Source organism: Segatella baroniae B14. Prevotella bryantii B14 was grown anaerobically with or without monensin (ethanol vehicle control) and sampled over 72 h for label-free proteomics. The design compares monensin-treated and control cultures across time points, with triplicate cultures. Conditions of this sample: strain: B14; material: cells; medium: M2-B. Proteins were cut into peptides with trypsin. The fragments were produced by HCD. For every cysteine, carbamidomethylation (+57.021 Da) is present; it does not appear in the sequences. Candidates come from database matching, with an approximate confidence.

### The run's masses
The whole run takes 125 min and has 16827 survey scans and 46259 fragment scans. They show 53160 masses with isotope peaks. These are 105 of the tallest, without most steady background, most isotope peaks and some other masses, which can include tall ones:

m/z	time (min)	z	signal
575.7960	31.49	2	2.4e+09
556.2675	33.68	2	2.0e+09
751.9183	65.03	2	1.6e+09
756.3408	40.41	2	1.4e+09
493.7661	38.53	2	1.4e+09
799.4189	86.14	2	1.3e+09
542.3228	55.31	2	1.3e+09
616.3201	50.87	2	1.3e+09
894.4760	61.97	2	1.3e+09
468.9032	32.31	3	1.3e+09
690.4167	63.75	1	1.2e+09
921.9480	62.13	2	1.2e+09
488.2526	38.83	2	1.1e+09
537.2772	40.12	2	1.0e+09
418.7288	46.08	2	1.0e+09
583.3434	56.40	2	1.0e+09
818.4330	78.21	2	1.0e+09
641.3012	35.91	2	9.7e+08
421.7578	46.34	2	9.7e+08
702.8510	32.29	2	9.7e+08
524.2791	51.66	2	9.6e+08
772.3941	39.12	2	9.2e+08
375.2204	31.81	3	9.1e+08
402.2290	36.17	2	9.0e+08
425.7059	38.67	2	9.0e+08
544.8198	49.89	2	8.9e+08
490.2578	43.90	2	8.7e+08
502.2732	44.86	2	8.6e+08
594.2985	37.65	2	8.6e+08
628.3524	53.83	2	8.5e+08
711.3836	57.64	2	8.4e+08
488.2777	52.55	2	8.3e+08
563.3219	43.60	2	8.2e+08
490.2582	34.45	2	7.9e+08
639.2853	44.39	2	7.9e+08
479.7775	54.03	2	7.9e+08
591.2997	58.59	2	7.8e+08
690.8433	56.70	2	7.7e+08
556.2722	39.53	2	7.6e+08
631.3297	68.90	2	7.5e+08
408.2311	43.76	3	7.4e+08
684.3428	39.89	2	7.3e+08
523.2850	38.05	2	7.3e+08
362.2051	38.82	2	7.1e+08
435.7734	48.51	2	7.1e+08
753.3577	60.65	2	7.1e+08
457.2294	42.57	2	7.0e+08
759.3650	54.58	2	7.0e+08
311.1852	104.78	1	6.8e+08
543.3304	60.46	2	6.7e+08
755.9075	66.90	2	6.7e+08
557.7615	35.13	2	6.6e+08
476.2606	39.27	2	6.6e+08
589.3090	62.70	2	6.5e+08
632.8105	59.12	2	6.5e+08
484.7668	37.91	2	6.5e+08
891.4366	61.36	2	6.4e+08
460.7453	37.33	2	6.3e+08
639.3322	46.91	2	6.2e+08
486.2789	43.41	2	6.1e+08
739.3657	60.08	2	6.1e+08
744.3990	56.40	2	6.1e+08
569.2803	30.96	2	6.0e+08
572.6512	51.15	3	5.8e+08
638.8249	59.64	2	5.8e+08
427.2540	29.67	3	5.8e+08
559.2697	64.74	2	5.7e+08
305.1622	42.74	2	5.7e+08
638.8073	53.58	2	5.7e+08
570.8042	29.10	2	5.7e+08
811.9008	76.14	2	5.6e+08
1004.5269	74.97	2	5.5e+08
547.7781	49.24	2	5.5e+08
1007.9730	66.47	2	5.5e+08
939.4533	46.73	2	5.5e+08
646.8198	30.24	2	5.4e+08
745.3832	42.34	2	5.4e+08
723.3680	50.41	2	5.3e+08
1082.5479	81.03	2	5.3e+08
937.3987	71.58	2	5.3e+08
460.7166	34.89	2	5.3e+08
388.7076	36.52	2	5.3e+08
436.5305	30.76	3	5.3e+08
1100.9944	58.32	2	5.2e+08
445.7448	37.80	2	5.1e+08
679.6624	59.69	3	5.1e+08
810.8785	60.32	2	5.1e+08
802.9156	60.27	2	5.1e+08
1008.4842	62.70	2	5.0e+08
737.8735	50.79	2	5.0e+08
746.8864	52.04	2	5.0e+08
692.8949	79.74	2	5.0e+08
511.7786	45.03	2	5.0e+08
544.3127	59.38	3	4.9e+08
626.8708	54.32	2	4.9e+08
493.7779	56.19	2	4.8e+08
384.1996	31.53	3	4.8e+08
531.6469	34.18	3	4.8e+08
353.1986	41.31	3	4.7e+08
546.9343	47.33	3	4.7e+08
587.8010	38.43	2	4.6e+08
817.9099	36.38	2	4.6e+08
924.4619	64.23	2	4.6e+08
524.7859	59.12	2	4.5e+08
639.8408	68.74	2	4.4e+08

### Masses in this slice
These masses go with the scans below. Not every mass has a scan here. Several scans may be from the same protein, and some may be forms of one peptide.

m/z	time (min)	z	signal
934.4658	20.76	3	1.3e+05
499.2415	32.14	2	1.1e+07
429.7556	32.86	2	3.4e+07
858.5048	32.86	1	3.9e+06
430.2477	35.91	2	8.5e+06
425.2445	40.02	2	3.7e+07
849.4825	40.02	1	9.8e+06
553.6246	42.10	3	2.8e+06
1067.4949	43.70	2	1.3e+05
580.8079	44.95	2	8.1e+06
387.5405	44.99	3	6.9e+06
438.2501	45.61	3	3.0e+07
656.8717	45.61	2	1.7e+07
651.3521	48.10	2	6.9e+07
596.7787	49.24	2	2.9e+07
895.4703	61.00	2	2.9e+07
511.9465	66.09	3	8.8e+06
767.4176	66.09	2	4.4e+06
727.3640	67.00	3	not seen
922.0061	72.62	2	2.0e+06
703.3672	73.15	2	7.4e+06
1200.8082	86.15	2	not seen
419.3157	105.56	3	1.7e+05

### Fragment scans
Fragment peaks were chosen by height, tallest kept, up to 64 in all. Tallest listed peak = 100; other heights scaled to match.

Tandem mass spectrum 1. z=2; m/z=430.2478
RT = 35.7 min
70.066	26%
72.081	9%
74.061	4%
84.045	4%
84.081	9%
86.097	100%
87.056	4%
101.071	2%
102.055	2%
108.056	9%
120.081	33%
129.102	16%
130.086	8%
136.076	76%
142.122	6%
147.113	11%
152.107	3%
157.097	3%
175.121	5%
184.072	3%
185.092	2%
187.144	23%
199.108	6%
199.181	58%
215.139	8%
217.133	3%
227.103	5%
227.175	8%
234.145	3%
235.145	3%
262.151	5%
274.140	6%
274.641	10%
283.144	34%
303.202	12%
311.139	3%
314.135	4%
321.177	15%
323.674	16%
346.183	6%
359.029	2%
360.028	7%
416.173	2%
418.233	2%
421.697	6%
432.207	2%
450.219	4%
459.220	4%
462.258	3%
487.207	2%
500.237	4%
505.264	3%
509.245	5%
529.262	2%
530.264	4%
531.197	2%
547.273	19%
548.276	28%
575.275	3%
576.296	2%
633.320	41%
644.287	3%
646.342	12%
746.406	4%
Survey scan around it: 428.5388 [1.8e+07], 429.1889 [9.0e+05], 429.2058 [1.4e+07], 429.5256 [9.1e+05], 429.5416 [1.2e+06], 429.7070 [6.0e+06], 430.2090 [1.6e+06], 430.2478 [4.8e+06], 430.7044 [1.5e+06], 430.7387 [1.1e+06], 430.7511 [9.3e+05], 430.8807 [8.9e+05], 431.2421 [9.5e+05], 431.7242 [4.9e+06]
Leading candidate: LIGASN[Deamidated]GVK (99%)
Labelled peaks:
m/z 86.10: imm. L/I
m/z 199.18: a2
m/z 633.32: y7
m/z 129.10: y1-H2O
m/z 303.20: y3
m/z 147.11: y1
m/z 72.08: imm. V
m/z 84.08: imm. K-NH3
m/z 227.18: b2
m/z 130.09: y1-NH3
m/z 746.41: y8
m/z 505.26: y5
m/z 418.23: y4
m/z 576.30: y6

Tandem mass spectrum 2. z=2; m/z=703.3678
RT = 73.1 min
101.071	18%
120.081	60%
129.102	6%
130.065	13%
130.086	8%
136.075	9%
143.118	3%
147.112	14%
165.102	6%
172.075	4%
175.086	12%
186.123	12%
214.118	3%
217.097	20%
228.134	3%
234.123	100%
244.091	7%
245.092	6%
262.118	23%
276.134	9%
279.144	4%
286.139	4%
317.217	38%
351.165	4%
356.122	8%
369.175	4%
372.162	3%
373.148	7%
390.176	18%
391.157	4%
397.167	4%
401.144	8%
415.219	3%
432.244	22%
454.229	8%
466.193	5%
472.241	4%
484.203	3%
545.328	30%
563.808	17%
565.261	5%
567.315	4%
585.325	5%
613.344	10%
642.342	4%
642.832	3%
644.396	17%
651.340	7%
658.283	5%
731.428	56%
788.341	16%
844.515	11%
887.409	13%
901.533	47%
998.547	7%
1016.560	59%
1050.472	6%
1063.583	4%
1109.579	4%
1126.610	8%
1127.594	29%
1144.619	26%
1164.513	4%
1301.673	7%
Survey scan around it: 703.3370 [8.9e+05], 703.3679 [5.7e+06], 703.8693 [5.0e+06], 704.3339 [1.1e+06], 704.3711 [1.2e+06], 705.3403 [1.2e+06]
Leading candidate: NFQDGLSVLDGIK (99%)
Labelled peaks:
m/z 234.12: a2
m/z 120.08: imm. F
m/z 1016.56: y10
m/z 731.43: y7
m/z 901.53: y9
m/z 317.22: y3
m/z 545.33: y5
m/z 1127.59: y11-NH3
m/z 1144.62: y11
m/z 262.12: b2
m/z 432.24: y4
m/z 390.18: b3
m/z 101.07: imm. Q
m/z 563.81: y11-H2O++
m/z 644.40: y6
m/z 147.11: y1
m/z 844.52: y8
m/z 276.13: int FQ
m/z 1126.61: y11-H2O
m/z 130.09: y1-NH3
m/z 373.15: b3-NH3
m/z 998.55: y10-H2O
m/z 244.09: int QD
m/z 245.09: b2-NH3
m/z 129.10: y1-H2O
m/z 658.28: b6-NH3
m/z 391.16: int FQD
m/z 286.14: int DGL
m/z 372.16: b3-H2O
m/z 415.22: y4-NH3

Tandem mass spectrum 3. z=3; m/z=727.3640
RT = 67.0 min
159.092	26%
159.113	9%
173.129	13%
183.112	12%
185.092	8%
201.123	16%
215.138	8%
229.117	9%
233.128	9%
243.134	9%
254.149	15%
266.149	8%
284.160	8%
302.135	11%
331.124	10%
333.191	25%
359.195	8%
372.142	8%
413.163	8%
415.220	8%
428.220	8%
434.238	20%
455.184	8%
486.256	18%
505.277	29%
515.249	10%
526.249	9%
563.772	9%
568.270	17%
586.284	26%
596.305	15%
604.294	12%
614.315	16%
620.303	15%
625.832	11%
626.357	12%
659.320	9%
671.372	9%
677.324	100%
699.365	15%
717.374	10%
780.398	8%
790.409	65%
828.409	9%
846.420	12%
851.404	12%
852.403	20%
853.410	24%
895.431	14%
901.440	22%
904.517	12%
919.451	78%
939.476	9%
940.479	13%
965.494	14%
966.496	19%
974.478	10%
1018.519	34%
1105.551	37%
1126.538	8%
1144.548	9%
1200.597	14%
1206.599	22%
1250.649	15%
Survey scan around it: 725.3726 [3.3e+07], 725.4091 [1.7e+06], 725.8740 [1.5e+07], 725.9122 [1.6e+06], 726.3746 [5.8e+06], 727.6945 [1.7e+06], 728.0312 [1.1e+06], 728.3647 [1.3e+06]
Leading candidate: ISASSGTLEQTSVELGDATWK (99%)
Labelled peaks:
m/z 677.32: y6
m/z 919.45: y8
m/z 790.41: y7
m/z 1105.55: y10
m/z 1018.52: y9
m/z 505.28: y4
m/z 586.28: b7-H2O
m/z 159.09: imm. W
m/z 333.19: y2
m/z 901.44: y8-H2O
m/z 1206.60: y11
m/z 434.24: y3
m/z 201.12: b2
m/z 254.15: b3-H2O
m/z 620.30: y5
m/z 699.37: b8-H2O
m/z 173.13: a2
m/z 183.11: b2-H2O
m/z 604.29: b7
m/z 846.42: b9
m/z 974.48: b10
m/z 717.37: b8
m/z 1144.55: b12-H2O
m/z 659.32: y6-H2O
m/z 828.41: b9-H2O
m/z 229.12: int VE
m/z 243.13: int LE
m/z 215.14: int TL
m/z 359.20: b4

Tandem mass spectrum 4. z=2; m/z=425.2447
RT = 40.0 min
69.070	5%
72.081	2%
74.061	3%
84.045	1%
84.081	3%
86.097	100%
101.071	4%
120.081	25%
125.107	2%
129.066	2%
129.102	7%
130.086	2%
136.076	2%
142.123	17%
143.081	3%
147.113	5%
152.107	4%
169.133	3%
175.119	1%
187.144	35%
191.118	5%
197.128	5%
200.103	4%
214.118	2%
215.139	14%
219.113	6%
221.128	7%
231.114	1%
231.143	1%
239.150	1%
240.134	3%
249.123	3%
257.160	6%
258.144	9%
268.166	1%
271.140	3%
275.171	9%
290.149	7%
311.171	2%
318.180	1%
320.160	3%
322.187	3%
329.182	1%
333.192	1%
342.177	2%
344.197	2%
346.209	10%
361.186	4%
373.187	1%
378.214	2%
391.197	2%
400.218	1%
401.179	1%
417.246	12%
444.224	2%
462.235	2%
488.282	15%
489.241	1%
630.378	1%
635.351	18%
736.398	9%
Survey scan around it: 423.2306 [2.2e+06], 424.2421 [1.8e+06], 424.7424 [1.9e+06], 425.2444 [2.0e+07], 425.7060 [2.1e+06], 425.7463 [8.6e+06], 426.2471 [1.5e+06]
Leading candidate: ITFAAAQK (99%)
Labelled peaks:
m/z 86.10: imm. L/I
m/z 187.14: a2
m/z 120.08: imm. F
m/z 635.35: y6
m/z 488.28: y5
m/z 215.14: b2
m/z 417.25: y4
m/z 346.21: y3
m/z 275.17: y2
m/z 736.40: y7
m/z 258.14: y2-NH3
m/z 290.15: int FAA
m/z 221.13: int TF-CO
m/z 129.10: y1-H2O
m/z 219.11: int FA
m/z 257.16: y2-H2O
m/z 147.11: y1
m/z 197.13: b2-H2O
m/z 191.12: int FA-CO
m/z 200.10: int AQ
m/z 361.19: int FAAA
m/z 101.07: imm. Q
m/z 84.08: imm. K-NH3
m/z 320.16: int TFA
m/z 249.12: int TF
m/z 143.08: int AA
m/z 271.14: int AAQ
m/z 74.06: imm. T
m/z 391.20: int TFAA
m/z 344.20: b3-H2O
m/z 130.09: y1-NH3
m/z 342.18: int AAAQ
m/z 214.12: int AAA
m/z 318.18: y6++
m/z 84.05: imm. Q-NH3
m/z 231.11: int TF-H2O
m/z 329.18: y3-NH3
m/z 400.22: y4-NH3

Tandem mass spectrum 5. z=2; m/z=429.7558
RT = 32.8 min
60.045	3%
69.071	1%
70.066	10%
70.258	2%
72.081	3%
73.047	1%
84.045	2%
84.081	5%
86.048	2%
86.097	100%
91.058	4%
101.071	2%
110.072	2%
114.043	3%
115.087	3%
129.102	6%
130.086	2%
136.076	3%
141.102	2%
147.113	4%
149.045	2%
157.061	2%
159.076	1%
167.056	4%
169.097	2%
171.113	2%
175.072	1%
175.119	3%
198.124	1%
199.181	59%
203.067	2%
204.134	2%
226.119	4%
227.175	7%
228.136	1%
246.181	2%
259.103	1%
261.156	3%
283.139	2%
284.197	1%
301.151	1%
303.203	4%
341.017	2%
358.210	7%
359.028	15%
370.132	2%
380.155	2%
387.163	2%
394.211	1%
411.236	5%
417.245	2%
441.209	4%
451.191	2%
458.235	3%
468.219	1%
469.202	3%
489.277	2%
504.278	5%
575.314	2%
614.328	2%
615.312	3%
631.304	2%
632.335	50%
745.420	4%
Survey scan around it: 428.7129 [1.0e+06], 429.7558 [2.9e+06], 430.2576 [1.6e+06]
Against scan 1, the neutral mass is about 0.98 Da lighter. Shared peaks include that scan's b2, y1 and y3. Shifted by that mass: that scan's y4 to 417.25, y5 to 504.28, y6 to 575.31, y7 to 632.34, y8 to 745.42.
Leading candidate: LIGASNGVK (99%)
Labelled peaks:
m/z 86.10: imm. L/I
m/z 199.18: a2
m/z 632.34: y7
m/z 227.18: b2
m/z 129.10: y1-H2O
m/z 84.08: imm. K-NH3
m/z 504.28: y5
m/z 745.42: y8
m/z 147.11: y1
m/z 303.20: y3
m/z 60.05: imm. S
m/z 72.08: imm. V
m/z 615.31: y7-NH3
m/z 417.25: y4
m/z 575.31: y6
m/z 130.09: y1-NH3
m/z 614.33: y7-H2O
m/z 171.11: int IG
m/z 246.18: y2
m/z 284.20: b3
m/z 259.10: int SNG
m/z 159.08: int AS

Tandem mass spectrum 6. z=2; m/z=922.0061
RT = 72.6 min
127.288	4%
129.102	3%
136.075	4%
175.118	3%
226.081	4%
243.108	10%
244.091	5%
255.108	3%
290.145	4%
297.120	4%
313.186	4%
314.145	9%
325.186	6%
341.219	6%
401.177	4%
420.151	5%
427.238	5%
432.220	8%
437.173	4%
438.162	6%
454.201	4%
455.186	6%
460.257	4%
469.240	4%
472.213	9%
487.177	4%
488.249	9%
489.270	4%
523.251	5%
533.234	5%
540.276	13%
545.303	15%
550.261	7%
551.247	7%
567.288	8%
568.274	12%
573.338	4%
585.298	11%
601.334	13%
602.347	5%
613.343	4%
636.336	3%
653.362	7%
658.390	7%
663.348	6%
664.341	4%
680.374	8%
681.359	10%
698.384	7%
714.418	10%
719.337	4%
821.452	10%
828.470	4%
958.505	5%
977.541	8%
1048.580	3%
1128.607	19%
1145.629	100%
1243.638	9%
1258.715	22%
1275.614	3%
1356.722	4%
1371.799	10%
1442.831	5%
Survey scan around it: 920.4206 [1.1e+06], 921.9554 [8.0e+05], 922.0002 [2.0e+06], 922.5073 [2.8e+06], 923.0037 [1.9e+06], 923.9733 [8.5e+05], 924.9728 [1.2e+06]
Leading candidate: GTNQALLPAGVYILNGNK (99%)
Labelled peaks:
m/z 1145.63: y11
m/z 1258.72: y12
m/z 1128.61: y11-NH3
m/z 545.30: y5
m/z 601.33: int PAGVYI
m/z 568.27: b6-NH3
m/z 585.30: b6
m/z 243.11: int NQ
m/z 821.45: y7
m/z 1371.80: y13
m/z 681.36: b7-NH3
m/z 488.25: int PAGVY
m/z 472.21: b5
m/z 314.15: int NQA
m/z 977.54: y9
m/z 567.29: b6-H2O
m/z 432.22: y4
m/z 680.37: b7-H2O
m/z 658.39: y6
m/z 698.38: b7
m/z 455.19: b5-NH3
m/z 341.22: int ILN
m/z 325.19: int PAGV
m/z 1442.83: y14
m/z 313.19: int QAL
m/z 489.27: y9++
m/z 401.18: b4
m/z 136.08: imm. Y
m/z 454.20: b5-H2O
m/z 129.10: y1-H2O
m/z 1048.58: y10
m/z 255.11: b3-H2O
Another precursor seems to contribute: DQNEIDGLNNQINSLR (2+, m/z 921.95): y1 175.12, b2 244.09, b4 487.18, y8 958.51, y11 1243.64, y12 1356.72

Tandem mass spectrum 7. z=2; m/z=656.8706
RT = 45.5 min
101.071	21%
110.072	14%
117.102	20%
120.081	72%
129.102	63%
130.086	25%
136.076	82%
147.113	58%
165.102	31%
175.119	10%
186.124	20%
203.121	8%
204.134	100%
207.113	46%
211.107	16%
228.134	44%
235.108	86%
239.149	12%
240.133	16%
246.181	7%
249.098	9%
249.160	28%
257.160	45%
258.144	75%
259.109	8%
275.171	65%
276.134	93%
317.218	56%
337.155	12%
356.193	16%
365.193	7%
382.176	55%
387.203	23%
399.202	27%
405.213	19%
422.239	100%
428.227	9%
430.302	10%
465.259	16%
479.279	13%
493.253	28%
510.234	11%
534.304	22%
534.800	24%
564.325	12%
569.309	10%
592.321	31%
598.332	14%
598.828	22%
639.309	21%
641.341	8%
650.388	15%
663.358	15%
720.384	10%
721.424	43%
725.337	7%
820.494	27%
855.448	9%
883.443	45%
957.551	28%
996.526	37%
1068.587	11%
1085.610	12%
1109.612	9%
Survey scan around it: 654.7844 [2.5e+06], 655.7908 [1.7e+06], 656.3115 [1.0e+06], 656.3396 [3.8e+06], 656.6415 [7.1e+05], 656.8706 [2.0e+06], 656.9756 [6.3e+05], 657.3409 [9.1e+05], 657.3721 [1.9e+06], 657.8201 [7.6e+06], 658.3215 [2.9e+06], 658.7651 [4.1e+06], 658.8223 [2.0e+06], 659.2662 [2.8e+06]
Leading candidate: VQQHVAGYIIGK (99%)
Labelled peaks:
m/z 204.13: y2
m/z 136.08: imm. Y
m/z 129.10: y1-H2O
m/z 147.11: y1
m/z 317.22: y3
m/z 883.44: b8
m/z 228.13: b2
m/z 721.42: y7
m/z 996.53: b9
m/z 592.32: b5
m/z 493.25: b4
m/z 957.55: y9
m/z 820.49: y8
m/z 130.09: y1-NH3
m/z 534.80: y10-NH3++
m/z 598.83: y11-NH3++
m/z 101.07: imm. Q
m/z 186.12: y2-H2O
m/z 405.21: int AGYI
m/z 356.19: b3
m/z 211.11: b2-NH3
m/z 465.26: a4
m/z 650.39: y6
m/z 663.36: b6
m/z 110.07: imm. H
m/z 479.28: y9++
m/z 1085.61: y10
m/z 564.33: a5
m/z 1068.59: y10-NH3
m/z 430.30: y4
m/z 720.38: b7
m/z 1109.61: b10
m/z 855.45: a8
m/z 365.19: int QHV

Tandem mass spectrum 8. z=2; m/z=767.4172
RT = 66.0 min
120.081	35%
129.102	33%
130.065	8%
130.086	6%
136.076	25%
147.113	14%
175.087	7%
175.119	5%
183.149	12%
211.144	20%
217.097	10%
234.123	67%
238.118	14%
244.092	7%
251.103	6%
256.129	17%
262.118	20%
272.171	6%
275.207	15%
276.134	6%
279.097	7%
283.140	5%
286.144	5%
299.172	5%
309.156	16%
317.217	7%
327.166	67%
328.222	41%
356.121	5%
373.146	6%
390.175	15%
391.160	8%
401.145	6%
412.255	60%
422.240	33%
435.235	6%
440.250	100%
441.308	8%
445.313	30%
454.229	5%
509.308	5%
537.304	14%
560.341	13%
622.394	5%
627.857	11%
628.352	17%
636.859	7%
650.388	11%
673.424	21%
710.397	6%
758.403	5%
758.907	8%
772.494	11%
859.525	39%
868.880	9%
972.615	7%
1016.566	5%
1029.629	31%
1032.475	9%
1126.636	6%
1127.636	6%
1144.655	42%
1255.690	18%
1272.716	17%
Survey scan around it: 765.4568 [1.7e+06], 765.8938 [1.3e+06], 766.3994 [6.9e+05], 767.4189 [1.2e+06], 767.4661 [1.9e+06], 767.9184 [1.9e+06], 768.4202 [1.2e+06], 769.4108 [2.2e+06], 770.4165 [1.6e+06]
Against scan 2, the neutral mass is about 128.10 Da heavier. The peaks in common include that scan's b2, b3 and y1. Moved by the same mass: that scan's y3 to 445.31 (y4 here), y4 to 560.34 (y5 here), y5 to 673.42 (y6 here), y6 to 772.49 (y7 here), y7 to 859.53 (y8 here).
Leading candidate: NFQDGLSVLDGIKK (99%)
Labelled peaks:
m/z 234.12: a2
m/z 1144.66: y11
m/z 859.53: y8
m/z 120.08: imm. F
m/z 129.10: y1-H2O
m/z 1029.63: y10
m/z 445.31: y4
m/z 673.42: y6
m/z 262.12: b2
m/z 1255.69: y12-NH3
m/z 628.35: y12-NH3++
m/z 1272.72: y12
m/z 275.21: y2
m/z 390.18: b3
m/z 147.11: y1
m/z 560.34: y5
m/z 627.86: y12-H2O++
m/z 772.49: y7
m/z 391.16: int FQD
m/z 758.91: p-NH3++
m/z 244.09: int QD
m/z 972.62: y9
m/z 636.86: y12++
m/z 130.09: y1-NH3
m/z 710.40: y13++
m/z 373.15: b3-NH3
m/z 1127.64: y11-NH3
m/z 276.13: int FQ
m/z 1126.64: y11-H2O

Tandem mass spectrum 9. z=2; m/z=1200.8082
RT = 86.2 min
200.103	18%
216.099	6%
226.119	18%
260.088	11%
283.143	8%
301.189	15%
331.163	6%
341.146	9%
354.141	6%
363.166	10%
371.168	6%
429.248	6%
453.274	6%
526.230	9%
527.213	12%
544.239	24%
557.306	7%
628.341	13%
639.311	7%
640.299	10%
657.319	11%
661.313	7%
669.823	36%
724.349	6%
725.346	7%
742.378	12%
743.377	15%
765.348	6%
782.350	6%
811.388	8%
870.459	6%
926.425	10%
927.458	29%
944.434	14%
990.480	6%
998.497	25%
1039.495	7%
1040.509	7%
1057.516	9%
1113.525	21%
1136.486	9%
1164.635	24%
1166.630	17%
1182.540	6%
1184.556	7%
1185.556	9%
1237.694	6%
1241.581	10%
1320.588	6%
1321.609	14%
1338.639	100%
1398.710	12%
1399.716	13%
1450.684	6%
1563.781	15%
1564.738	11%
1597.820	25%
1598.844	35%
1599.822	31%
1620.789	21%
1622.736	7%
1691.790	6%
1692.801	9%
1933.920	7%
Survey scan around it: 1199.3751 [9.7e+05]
Leading candidate: unidentified

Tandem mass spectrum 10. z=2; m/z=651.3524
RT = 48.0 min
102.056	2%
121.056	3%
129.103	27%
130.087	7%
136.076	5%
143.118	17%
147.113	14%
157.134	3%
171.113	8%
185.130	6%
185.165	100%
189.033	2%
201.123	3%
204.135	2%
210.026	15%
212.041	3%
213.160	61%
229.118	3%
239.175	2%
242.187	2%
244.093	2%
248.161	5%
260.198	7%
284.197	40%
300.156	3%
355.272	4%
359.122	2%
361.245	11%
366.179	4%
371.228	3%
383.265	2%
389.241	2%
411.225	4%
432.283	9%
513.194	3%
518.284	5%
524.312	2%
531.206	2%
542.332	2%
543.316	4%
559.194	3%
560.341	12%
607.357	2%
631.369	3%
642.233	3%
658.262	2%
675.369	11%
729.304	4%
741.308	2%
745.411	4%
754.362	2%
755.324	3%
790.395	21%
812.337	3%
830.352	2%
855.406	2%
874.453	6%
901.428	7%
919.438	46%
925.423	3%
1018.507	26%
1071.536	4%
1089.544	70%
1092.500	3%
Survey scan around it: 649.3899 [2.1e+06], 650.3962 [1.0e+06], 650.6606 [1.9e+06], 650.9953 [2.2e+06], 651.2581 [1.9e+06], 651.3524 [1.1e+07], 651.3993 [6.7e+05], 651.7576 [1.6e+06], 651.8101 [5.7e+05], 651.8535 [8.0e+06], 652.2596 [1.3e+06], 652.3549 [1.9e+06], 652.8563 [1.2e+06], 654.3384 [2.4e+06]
Leading candidate: VIAVEDDQATLK (99%)
Labelled peaks:
m/z 185.17: a2
m/z 1089.54: y10
m/z 213.16: b2
m/z 919.44: y8
m/z 284.20: b3
m/z 129.10: y1-H2O
m/z 1018.51: y9
m/z 790.40: y7
m/z 143.12: int AV-CO
m/z 147.11: y1
m/z 560.34: y5
m/z 361.25: y3
m/z 675.37: y6
m/z 432.28: y4
m/z 171.11: int AV
m/z 260.20: y2
m/z 130.09: y1-NH3
m/z 901.43: y8-H2O
m/z 185.13: int IA
m/z 355.27: a4
m/z 543.32: y5-NH3
m/z 1071.54: y10-H2O
m/z 229.12: int VE
m/z 157.13: int IA-CO
m/z 300.16: int AVE
m/z 201.12: int VE-CO
m/z 244.09: int DQ
m/z 359.12: int DDQ
m/z 383.27: b4
m/z 242.19: y2-H2O
m/z 102.06: imm. E
m/z 542.33: y5-H2O

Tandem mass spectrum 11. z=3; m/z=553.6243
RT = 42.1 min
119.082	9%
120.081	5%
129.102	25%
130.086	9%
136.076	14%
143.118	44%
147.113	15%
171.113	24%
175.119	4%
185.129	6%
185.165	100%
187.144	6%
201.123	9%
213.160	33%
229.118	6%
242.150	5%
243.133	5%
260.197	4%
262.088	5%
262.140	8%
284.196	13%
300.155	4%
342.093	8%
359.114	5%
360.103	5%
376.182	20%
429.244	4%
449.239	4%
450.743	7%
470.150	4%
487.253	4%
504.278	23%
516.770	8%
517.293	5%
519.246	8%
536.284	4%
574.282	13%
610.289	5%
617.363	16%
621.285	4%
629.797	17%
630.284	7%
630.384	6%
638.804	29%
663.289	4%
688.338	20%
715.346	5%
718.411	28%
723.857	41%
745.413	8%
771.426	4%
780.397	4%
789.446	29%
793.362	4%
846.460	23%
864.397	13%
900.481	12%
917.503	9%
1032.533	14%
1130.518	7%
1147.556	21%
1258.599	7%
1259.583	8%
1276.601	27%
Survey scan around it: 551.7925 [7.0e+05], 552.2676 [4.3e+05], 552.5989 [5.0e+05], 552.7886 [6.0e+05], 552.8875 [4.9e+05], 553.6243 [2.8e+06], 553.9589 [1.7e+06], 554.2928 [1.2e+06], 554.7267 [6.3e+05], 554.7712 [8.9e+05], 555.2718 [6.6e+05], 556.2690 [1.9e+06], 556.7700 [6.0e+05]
Relative to scan 10, the neutral mass is about 357.16 Da heavier. Shared peaks include scan 10's b2, b3 and y1. Moved by the same mass: scan 10's y2 to 617.36 (y5 here), y3 to 718.41 (y6 here), y4 to 789.45 (y7 here), y5 to 917.50 (y8 here), y6 to 1032.53 (y9 here).
Leading candidate: VIAVEDDQATLKNDK (99%)
Labelled peaks:
m/z 185.17: a2
m/z 143.12: int AV-CO
m/z 723.86: y13++
m/z 213.16: b2
m/z 638.80: y11++
m/z 789.45: y7
m/z 718.41: y6
m/z 1276.60: y11
m/z 129.10: y1-H2O
m/z 171.11: int AV
m/z 504.28: y4
m/z 1147.56: y10
m/z 376.18: y3
m/z 688.34: y12++
m/z 629.80: y11-H2O++
m/z 617.36: y5
m/z 147.11: y1
m/z 1032.53: y9
m/z 574.28: y10++
m/z 284.20: b3
m/z 900.48: y8-NH3
m/z 917.50: y8
m/z 201.12: int VE-CO
m/z 130.09: y1-NH3
m/z 516.77: y9++
m/z 342.09: int EDD-H2O
m/z 1259.58: y11-NH3
m/z 262.14: y2
m/z 1258.60: y11-H2O
m/z 450.74: y8-NH3++
m/z 229.12: int VE
m/z 185.13: int IA
m/z 715.35: y13-NH3++
m/z 360.10: int EDD
m/z 300.16: int AVE
m/z 780.40: y14++
m/z 487.25: y4-NH3

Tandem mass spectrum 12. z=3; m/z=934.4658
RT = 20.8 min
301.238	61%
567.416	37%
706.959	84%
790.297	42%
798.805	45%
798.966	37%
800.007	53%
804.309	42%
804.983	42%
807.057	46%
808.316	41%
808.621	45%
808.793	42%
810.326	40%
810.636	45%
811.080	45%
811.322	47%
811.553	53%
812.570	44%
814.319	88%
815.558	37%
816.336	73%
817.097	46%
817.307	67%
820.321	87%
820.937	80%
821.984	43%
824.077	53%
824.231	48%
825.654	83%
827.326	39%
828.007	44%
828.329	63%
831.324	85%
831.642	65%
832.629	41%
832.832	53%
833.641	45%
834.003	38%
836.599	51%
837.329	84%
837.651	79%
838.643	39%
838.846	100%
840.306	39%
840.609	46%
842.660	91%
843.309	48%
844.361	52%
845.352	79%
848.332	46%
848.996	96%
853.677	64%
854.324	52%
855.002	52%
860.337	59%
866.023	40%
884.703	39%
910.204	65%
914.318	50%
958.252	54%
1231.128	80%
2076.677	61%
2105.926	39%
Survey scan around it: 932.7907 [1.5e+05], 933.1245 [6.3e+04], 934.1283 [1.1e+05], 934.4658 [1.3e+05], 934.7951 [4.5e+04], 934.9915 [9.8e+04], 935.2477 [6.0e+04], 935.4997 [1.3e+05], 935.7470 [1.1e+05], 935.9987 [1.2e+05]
Leading candidate: no peptide assigned

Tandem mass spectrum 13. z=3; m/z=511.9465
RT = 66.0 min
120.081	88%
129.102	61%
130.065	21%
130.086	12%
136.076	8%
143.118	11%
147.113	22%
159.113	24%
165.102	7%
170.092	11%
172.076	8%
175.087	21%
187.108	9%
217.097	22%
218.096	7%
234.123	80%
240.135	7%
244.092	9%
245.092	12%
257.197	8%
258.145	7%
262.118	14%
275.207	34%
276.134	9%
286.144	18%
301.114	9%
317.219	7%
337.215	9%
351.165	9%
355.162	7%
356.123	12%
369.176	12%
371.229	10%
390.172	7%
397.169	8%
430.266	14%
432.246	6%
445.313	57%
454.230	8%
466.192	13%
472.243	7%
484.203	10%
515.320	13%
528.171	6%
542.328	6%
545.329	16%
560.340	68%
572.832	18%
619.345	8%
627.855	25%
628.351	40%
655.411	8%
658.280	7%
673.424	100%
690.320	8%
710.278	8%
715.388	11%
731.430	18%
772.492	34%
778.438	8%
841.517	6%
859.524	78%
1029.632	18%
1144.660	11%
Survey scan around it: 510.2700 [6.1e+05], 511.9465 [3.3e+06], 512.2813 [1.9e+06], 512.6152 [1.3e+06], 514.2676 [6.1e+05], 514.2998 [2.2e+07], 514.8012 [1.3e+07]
The same neutral mass as scan 8, at another charge and at about the same time. Shared peaks include scan 8's y2, y4, y5, y6, y7, y8, y10 and y11.
Leading candidate: NFQDGLSVLDGIKK (99%)
Labelled peaks:
m/z 673.42: y6
m/z 120.08: imm. F
m/z 234.12: a2
m/z 859.52: y8
m/z 560.34: y5
m/z 129.10: y1-H2O
m/z 445.31: y4
m/z 628.35: y12-NH3++
m/z 275.21: y2
m/z 772.49: y7
m/z 627.86: y12-H2O++
m/z 159.11: int SV-CO
m/z 147.11: y1
m/z 1029.63: y10
m/z 572.83: y11++
m/z 262.12: b2
m/z 430.27: y8++
m/z 515.32: y10++
m/z 245.09: b2-NH3
m/z 130.09: y1-NH3
m/z 1144.66: y11
m/z 337.22: y6++
m/z 244.09: int QD
m/z 301.11: int QDG
m/z 187.11: int SV
m/z 276.13: int FQ
m/z 257.20: y2-H2O
m/z 655.41: y6-H2O
m/z 658.28: b6-NH3
m/z 240.14: int GLS-H2O
m/z 258.15: int GLS
m/z 542.33: y5-H2O
m/z 841.52: y8-H2O

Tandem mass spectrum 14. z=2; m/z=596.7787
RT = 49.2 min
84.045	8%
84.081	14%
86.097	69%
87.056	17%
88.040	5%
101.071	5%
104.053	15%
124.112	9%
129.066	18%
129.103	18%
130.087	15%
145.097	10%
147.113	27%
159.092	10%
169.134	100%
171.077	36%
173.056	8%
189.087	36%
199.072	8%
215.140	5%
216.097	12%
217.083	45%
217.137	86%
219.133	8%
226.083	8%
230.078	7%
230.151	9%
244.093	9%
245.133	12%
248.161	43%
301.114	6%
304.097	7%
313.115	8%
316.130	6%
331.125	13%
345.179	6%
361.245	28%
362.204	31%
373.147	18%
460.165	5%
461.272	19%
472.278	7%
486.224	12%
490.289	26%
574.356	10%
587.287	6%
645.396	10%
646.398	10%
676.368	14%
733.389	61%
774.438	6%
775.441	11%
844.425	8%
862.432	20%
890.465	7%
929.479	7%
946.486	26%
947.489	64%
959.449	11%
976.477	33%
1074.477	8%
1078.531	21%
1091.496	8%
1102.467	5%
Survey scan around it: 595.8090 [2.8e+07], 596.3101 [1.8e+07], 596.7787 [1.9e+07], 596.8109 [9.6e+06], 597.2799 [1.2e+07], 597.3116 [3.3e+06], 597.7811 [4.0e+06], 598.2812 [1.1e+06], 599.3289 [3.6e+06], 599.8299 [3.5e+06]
Leading candidate: TDNEGWELTK (99%)
Labelled peaks:
m/z 86.10: imm. L/I
m/z 733.39: y6
m/z 217.08: b2
m/z 248.16: y2
m/z 189.09: a2
m/z 976.48: y8
m/z 361.25: y3
m/z 147.11: y1
m/z 490.29: y4
m/z 862.43: y7
m/z 129.10: y1-H2O
m/z 87.06: imm. N
m/z 130.09: y1-NH3
m/z 676.37: y5
m/z 84.08: imm. K-NH3
m/z 331.13: b3
m/z 216.10: int NE-CO
m/z 959.45: y8-NH3
m/z 159.09: imm. W
m/z 230.15: y2-H2O
m/z 244.09: int NE
m/z 1091.50: y9
m/z 313.12: b3-H2O
m/z 226.08: int NE-H2O
m/z 84.05: imm. E-H2O
m/z 844.43: y7-H2O
m/z 199.07: b2-H2O
m/z 1074.48: y9-NH3
m/z 230.08: int DN
m/z 472.28: y4-H2O
m/z 316.13: int WE
m/z 301.11: int NEG
m/z 88.04: imm. D
m/z 460.17: b4
m/z 215.14: int LT
Another precursor seems to contribute: IMGDEALVNTK (2+, m/z 595.81): b2 245.13, y3 362.20, y4 461.27, y5 574.36, y6 645.40, y7 774.44, y9 946.49

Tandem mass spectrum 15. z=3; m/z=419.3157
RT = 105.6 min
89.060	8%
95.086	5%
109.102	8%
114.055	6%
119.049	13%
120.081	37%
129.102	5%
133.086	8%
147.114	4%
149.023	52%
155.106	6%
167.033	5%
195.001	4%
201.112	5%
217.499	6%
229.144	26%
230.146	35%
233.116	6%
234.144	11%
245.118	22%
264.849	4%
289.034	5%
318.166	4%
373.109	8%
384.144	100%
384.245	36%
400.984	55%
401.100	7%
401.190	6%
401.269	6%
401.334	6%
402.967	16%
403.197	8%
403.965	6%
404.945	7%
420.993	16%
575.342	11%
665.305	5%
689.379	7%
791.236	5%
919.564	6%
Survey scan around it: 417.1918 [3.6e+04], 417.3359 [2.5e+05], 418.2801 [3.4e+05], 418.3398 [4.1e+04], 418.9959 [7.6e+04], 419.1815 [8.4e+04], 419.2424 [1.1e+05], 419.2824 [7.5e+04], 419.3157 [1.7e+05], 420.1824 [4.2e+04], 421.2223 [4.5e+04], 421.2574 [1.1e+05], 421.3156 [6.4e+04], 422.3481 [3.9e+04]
Leading candidate: none found

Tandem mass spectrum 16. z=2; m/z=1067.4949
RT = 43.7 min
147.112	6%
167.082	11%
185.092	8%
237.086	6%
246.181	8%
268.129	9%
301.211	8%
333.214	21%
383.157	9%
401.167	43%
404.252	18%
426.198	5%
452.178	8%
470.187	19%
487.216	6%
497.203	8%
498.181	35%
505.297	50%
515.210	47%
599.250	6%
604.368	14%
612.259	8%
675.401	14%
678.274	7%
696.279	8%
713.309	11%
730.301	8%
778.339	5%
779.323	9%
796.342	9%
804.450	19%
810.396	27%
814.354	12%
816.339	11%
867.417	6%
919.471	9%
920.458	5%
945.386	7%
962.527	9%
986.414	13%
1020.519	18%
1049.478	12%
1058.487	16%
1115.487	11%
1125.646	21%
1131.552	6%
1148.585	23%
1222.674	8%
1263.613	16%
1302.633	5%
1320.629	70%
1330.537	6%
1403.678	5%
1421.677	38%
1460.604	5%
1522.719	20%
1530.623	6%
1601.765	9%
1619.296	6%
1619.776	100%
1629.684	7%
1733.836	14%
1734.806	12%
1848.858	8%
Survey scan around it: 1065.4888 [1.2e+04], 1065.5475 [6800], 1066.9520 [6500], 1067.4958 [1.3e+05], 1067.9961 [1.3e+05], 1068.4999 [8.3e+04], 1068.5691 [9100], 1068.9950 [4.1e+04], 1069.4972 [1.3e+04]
Leading candidate: PSTDNPTTGDQTDEAVTASVK (99%)
Labelled peaks:
m/z 1619.78: y16
m/z 1320.63: y13
m/z 505.30: y5
m/z 515.21: b5
m/z 401.17: b4
m/z 1421.68: y14
m/z 498.18: b5-NH3
m/z 810.40: y16++
m/z 1148.59: y11
m/z 333.21: y3
m/z 1522.72: y15
m/z 804.45: y8
m/z 404.25: y4
m/z 1020.52: y10
m/z 1058.49: p-H2O++
m/z 1263.61: y12
m/z 675.40: y7
m/z 1733.84: y17
m/z 604.37: y6
m/z 986.41: b10
m/z 814.35: b8
m/z 167.08: b2-H2O
m/z 713.31: b7
m/z 919.47: y9
m/z 268.13: b3-H2O
m/z 796.34: b8-H2O
m/z 383.16: b4-H2O
m/z 1601.77: y16-H2O
m/z 696.28: b7-NH3
m/z 185.09: b2
m/z 497.20: b5-H2O
m/z 246.18: y2
m/z 612.26: b6
m/z 1848.86: y18
m/z 1629.68: b16
m/z 1131.55: y11-NH3
m/z 1530.62: b15
m/z 1330.54: b13
m/z 487.22: a5
m/z 867.42: y17++
m/z 147.11: y1
m/z 1403.68: y14-H2O
m/z 1302.63: y13-H2O

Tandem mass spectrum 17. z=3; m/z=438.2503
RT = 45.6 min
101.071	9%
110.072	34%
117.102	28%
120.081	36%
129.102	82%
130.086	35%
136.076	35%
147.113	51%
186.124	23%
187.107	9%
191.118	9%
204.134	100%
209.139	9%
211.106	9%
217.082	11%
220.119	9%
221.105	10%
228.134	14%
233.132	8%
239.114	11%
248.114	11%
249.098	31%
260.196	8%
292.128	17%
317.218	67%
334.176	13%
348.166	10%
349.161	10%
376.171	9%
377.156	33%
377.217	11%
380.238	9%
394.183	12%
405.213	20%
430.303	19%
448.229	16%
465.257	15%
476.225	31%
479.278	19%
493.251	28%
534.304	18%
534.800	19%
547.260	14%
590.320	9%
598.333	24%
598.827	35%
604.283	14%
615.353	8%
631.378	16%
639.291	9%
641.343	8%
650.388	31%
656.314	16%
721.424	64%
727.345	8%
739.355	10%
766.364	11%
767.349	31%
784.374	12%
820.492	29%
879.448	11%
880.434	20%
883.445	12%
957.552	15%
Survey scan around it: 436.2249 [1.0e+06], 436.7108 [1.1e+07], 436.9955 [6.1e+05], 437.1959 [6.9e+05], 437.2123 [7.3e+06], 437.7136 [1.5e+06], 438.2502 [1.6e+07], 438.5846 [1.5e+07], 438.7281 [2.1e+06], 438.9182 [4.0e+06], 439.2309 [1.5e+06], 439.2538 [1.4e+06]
The same neutral mass as scan 7, at another charge and at about the same time. The peaks in common include that scan's y2, y3, y4, y6, y7, y8, y9 and y9++.
Leading candidate: VQQHVAGYIIGK (99%)
Labelled peaks:
m/z 204.13: y2
m/z 129.10: y1-H2O
m/z 317.22: y3
m/z 721.42: y7
m/z 147.11: y1
m/z 136.08: imm. Y
m/z 598.83: y11-NH3++
m/z 130.09: y1-NH3
m/z 110.07: imm. H
m/z 476.23: b4-NH3
m/z 650.39: y6
m/z 820.49: y8
m/z 493.25: b4
m/z 186.12: y2-H2O
m/z 405.21: int AGYI
m/z 430.30: y4
m/z 534.80: y10-NH3++
m/z 479.28: y9++
m/z 292.13: int AGY
m/z 465.26: a4
m/z 957.55: y9
m/z 228.13: b2
m/z 334.18: int GYI
m/z 883.45: b8
m/z 394.18: int QQH
m/z 211.11: b2-NH3
m/z 101.07: imm. Q
m/z 187.11: y2-NH3

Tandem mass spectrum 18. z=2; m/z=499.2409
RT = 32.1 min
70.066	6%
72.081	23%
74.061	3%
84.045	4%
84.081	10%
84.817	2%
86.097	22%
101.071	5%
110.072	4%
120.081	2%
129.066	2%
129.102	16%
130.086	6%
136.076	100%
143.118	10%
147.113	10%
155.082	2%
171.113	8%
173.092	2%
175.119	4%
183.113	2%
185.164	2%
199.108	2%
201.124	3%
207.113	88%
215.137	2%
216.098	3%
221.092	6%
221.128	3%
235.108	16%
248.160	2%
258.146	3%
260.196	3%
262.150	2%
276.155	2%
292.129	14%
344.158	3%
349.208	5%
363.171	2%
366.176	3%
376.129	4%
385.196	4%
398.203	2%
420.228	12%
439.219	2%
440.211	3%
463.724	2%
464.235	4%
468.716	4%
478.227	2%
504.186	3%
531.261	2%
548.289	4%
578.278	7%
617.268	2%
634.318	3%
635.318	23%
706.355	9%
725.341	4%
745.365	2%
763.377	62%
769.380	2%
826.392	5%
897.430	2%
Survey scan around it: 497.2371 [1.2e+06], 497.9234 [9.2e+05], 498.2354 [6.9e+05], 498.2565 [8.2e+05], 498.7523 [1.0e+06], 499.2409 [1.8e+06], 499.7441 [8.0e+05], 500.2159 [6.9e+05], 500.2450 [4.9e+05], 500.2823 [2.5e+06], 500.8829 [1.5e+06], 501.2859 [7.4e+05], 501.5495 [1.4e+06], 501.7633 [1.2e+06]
Leading candidate: AYGASQCLK (99%)
Labelled peaks:
m/z 136.08: imm. Y
m/z 207.11: a2
m/z 763.38: y7
m/z 635.32: y5
m/z 86.10: imm. L/I
m/z 129.10: y1-H2O
m/z 235.11: b2
m/z 292.13: b3
m/z 420.23: y3
m/z 84.08: imm. K-NH3
m/z 147.11: y1
m/z 706.36: y6
m/z 221.09: int YG
m/z 130.09: y1-NH3
m/z 101.07: imm. Q
m/z 548.29: y4
m/z 84.05: imm. Q-NH3
m/z 376.13: int SQC
m/z 216.10: int SQ
m/z 260.20: y2
m/z 344.16: int GASQ
m/z 129.07: int GA
m/z 531.26: y4-NH3
m/z 745.37: y7-H2O
m/z 463.72: y8++
Another precursor seems to contribute: VATFNDTTK (2+, m/z 498.75): b2 171.11, y2 248.16, y3 349.21, y4 464.24, y5 578.28, y6 725.34, y7 826.39, y8 897.43

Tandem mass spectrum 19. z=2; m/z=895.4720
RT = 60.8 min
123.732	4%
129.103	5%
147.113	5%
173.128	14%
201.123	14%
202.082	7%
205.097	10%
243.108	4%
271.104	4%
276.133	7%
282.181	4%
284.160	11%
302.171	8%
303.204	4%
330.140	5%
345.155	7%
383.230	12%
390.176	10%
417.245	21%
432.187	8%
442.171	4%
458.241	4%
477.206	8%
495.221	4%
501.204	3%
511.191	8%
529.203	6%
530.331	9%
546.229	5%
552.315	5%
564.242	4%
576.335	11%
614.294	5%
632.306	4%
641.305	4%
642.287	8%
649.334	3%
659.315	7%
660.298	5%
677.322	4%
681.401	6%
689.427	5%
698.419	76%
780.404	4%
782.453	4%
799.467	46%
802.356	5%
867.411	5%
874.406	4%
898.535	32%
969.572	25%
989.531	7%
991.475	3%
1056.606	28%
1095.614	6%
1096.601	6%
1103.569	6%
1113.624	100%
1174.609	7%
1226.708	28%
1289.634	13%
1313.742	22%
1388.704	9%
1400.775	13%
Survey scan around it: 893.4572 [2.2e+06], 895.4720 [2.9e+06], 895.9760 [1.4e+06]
Leading candidate: FGANSSLGSAVTPAINGVK (99%)
Labelled peaks:
m/z 1113.62: y12
m/z 698.42: y7
m/z 799.47: y8
m/z 898.54: y9
m/z 1226.71: y13
m/z 1056.61: y11
m/z 969.57: y10
m/z 1313.74: y14
m/z 417.25: y4
m/z 173.13: int SL-CO
m/z 201.12: int SL
m/z 1400.78: y15
m/z 383.23: int TPAI
m/z 205.10: b2
m/z 390.18: b4
m/z 530.33: y5
m/z 477.21: b5
m/z 276.13: b3
m/z 659.32: b7-H2O
m/z 202.08: int NS
m/z 1095.61: y12-H2O
m/z 1096.60: y12-NH3
m/z 147.11: y1
m/z 546.23: b6-H2O
m/z 660.30: b7-NH3
m/z 552.32: int PAINGV
m/z 330.14: int GANS
m/z 129.10: y1-H2O
m/z 243.11: int GAN
m/z 303.20: y3
m/z 874.41: b10-H2O
m/z 677.32: b7
m/z 282.18: int PAI
m/z 564.24: b6
m/z 991.48: b11
m/z 649.33: a7

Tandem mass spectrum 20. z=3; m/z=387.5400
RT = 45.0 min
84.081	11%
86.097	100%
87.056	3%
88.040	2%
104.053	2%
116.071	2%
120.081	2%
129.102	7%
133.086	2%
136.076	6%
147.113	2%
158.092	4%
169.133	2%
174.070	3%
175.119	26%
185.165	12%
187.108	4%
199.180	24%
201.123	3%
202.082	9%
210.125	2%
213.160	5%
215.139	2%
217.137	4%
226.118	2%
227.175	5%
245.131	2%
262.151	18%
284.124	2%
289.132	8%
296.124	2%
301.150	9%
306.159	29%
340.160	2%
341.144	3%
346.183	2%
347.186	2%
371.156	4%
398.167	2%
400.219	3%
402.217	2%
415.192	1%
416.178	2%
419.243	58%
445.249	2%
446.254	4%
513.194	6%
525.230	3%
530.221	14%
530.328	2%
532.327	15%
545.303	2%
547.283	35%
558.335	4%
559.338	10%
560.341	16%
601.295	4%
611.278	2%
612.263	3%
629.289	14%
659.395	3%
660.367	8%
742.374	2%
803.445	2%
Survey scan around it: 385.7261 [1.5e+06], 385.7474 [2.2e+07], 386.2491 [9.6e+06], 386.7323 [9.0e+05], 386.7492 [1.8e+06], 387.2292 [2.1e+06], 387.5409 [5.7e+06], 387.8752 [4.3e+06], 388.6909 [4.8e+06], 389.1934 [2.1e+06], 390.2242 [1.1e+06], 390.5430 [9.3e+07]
Leading candidate: NDKGDVLIMR (99%)
Labelled peaks:
m/z 86.10: imm. L/I
m/z 419.24: y3
m/z 306.16: y2
m/z 175.12: y1
m/z 199.18: int LI-CO
m/z 532.33: y4
m/z 629.29: b6
m/z 530.22: b5
m/z 185.17: int VL-CO
m/z 84.08: imm. K-NH3
m/z 202.08: a2
m/z 301.15: int DKG
m/z 289.13: y2-NH3
m/z 513.19: b5-NH3
m/z 213.16: int VL
m/z 227.18: int LI
m/z 158.09: y1-NH3
m/z 217.14: int IM-CO
m/z 601.30: a6
m/z 400.22: int KGDV
m/z 341.14: b3-NH3
m/z 87.06: a1
m/z 612.26: b6-NH3
m/z 245.13: int IM
m/z 104.05: imm. M
m/z 803.45: y7
m/z 402.22: y3-NH3
m/z 416.18: int DKGD
m/z 742.37: b7
m/z 210.13: y3++
m/z 611.28: b6-H2O
m/z 398.17: b4-NH3
m/z 340.16: b3-H2O
m/z 88.04: imm. D
m/z 415.19: b4

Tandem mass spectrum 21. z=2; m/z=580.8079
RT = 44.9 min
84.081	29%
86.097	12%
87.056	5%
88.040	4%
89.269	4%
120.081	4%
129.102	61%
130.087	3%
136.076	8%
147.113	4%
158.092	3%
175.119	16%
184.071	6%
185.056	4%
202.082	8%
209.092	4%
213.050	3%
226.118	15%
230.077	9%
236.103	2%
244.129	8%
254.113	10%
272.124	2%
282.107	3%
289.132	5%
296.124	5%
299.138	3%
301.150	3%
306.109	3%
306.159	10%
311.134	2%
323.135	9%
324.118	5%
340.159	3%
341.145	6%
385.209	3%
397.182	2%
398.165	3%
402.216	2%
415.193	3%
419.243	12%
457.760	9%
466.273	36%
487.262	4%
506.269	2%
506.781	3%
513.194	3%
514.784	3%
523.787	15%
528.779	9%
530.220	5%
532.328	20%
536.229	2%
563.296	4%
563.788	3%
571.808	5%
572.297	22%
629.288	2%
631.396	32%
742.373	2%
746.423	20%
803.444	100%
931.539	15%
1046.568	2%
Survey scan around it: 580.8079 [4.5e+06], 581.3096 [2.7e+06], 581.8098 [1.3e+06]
Same neutral mass as scan 20, in a different charge state and at about the same time. The peaks in common include that scan's b5, b6, b7, y1, y2, y3, y4 and y7.
Leading candidate: NDKGDVLIMR (99%)
Labelled peaks:
m/z 803.44: y7
m/z 466.27: y8++
m/z 631.40: y5
m/z 84.08: imm. K-NH3
m/z 572.30: p-NH3++
m/z 532.33: y4
m/z 746.42: y6
m/z 175.12: y1
m/z 523.79: y9++
m/z 931.54: y8
m/z 86.10: imm. L/I
m/z 419.24: y3
m/z 306.16: y2
m/z 230.08: b2
m/z 457.76: y8-NH3++
m/z 244.13: int DK
m/z 202.08: a2
m/z 341.15: b3-NH3
m/z 289.13: y2-NH3
m/z 87.06: a1
m/z 571.81: p-H2O++
m/z 530.22: b5
m/z 88.04: imm. D
m/z 385.21: int GDVL
m/z 513.19: b5-NH3
m/z 415.19: b4
m/z 301.15: int DKG
m/z 158.09: y1-NH3
m/z 398.17: b4-NH3
m/z 340.16: b3-H2O
m/z 514.78: y9-H2O++
m/z 213.05: b2-NH3
m/z 402.22: y3-NH3
m/z 397.18: b4-H2O
m/z 272.12: int GDV
m/z 742.37: b7
m/z 1046.57: y9
m/z 629.29: b6

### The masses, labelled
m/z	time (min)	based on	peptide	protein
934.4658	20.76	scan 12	unknown	-
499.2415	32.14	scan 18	AYGASQCLK	Uncharacterized protein (D8DYM1)
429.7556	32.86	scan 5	LIGASNGVK	Uncharacterized protein (D8DYM1)
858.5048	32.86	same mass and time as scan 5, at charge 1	LIGASNGVK	Uncharacterized protein (D8DYM1)
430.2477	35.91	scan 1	LIGASN[Deamidated]GVK	Uncharacterized protein (D8DYM1)
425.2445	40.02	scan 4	ITFAAAQK	Uncharacterized protein (D8DYM1)
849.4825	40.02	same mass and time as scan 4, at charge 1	ITFAAAQK	Uncharacterized protein (D8DYM1)
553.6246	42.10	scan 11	VIAVEDDQATLKNDK	Uncharacterized protein (D8DYM1)
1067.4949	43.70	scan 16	PSTDNPTTGDQTDEAVTASVK	Uncharacterized protein (D8DYM1)
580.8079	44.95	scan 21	NDKGDVLIMR	Uncharacterized protein (D8DYM1)
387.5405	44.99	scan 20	NDKGDVLIMR	Uncharacterized protein (D8DYM1)
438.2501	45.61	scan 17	VQQHVAGYIIGK	Uncharacterized protein (D8DYM1)
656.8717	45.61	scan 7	VQQHVAGYIIGK	Uncharacterized protein (D8DYM1)
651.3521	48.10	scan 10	VIAVEDDQATLK	Uncharacterized protein (D8DYM1)
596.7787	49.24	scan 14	TDNEGWELTK	Uncharacterized protein (D8DYM1)
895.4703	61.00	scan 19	FGANSSLGSAVTPAINGVK	Uncharacterized protein (D8DYM1)
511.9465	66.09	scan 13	NFQDGLSVLDGIKK	Uncharacterized protein (D8DYM1)
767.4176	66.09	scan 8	NFQDGLSVLDGIKK	Uncharacterized protein (D8DYM1)
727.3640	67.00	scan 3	ISASSGTLEQTSVELGDATWK	Uncharacterized protein (D8DYM1)
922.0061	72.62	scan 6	GTNQALLPAGVYILNGNK	Uncharacterized protein (D8DYM1)
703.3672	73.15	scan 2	NFQDGLSVLDGIK	Uncharacterized protein (D8DYM1)
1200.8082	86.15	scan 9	unknown	-
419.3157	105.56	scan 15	unknown	-

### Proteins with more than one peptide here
- Scans 1, 2, 3, 4, 5, 6, 7, 8, 10, 11, 13, 14, 16, 17, 18, 19, 20 and 21: 14 peptides of Uncharacterized protein (PBR_2279, D8DYM1, Segatella baroniae). These scans cover residues 59-96, 117-137, 143-159, 183-203, 229-250, 260-271, 273-286 and 330-347 of its 351 residues.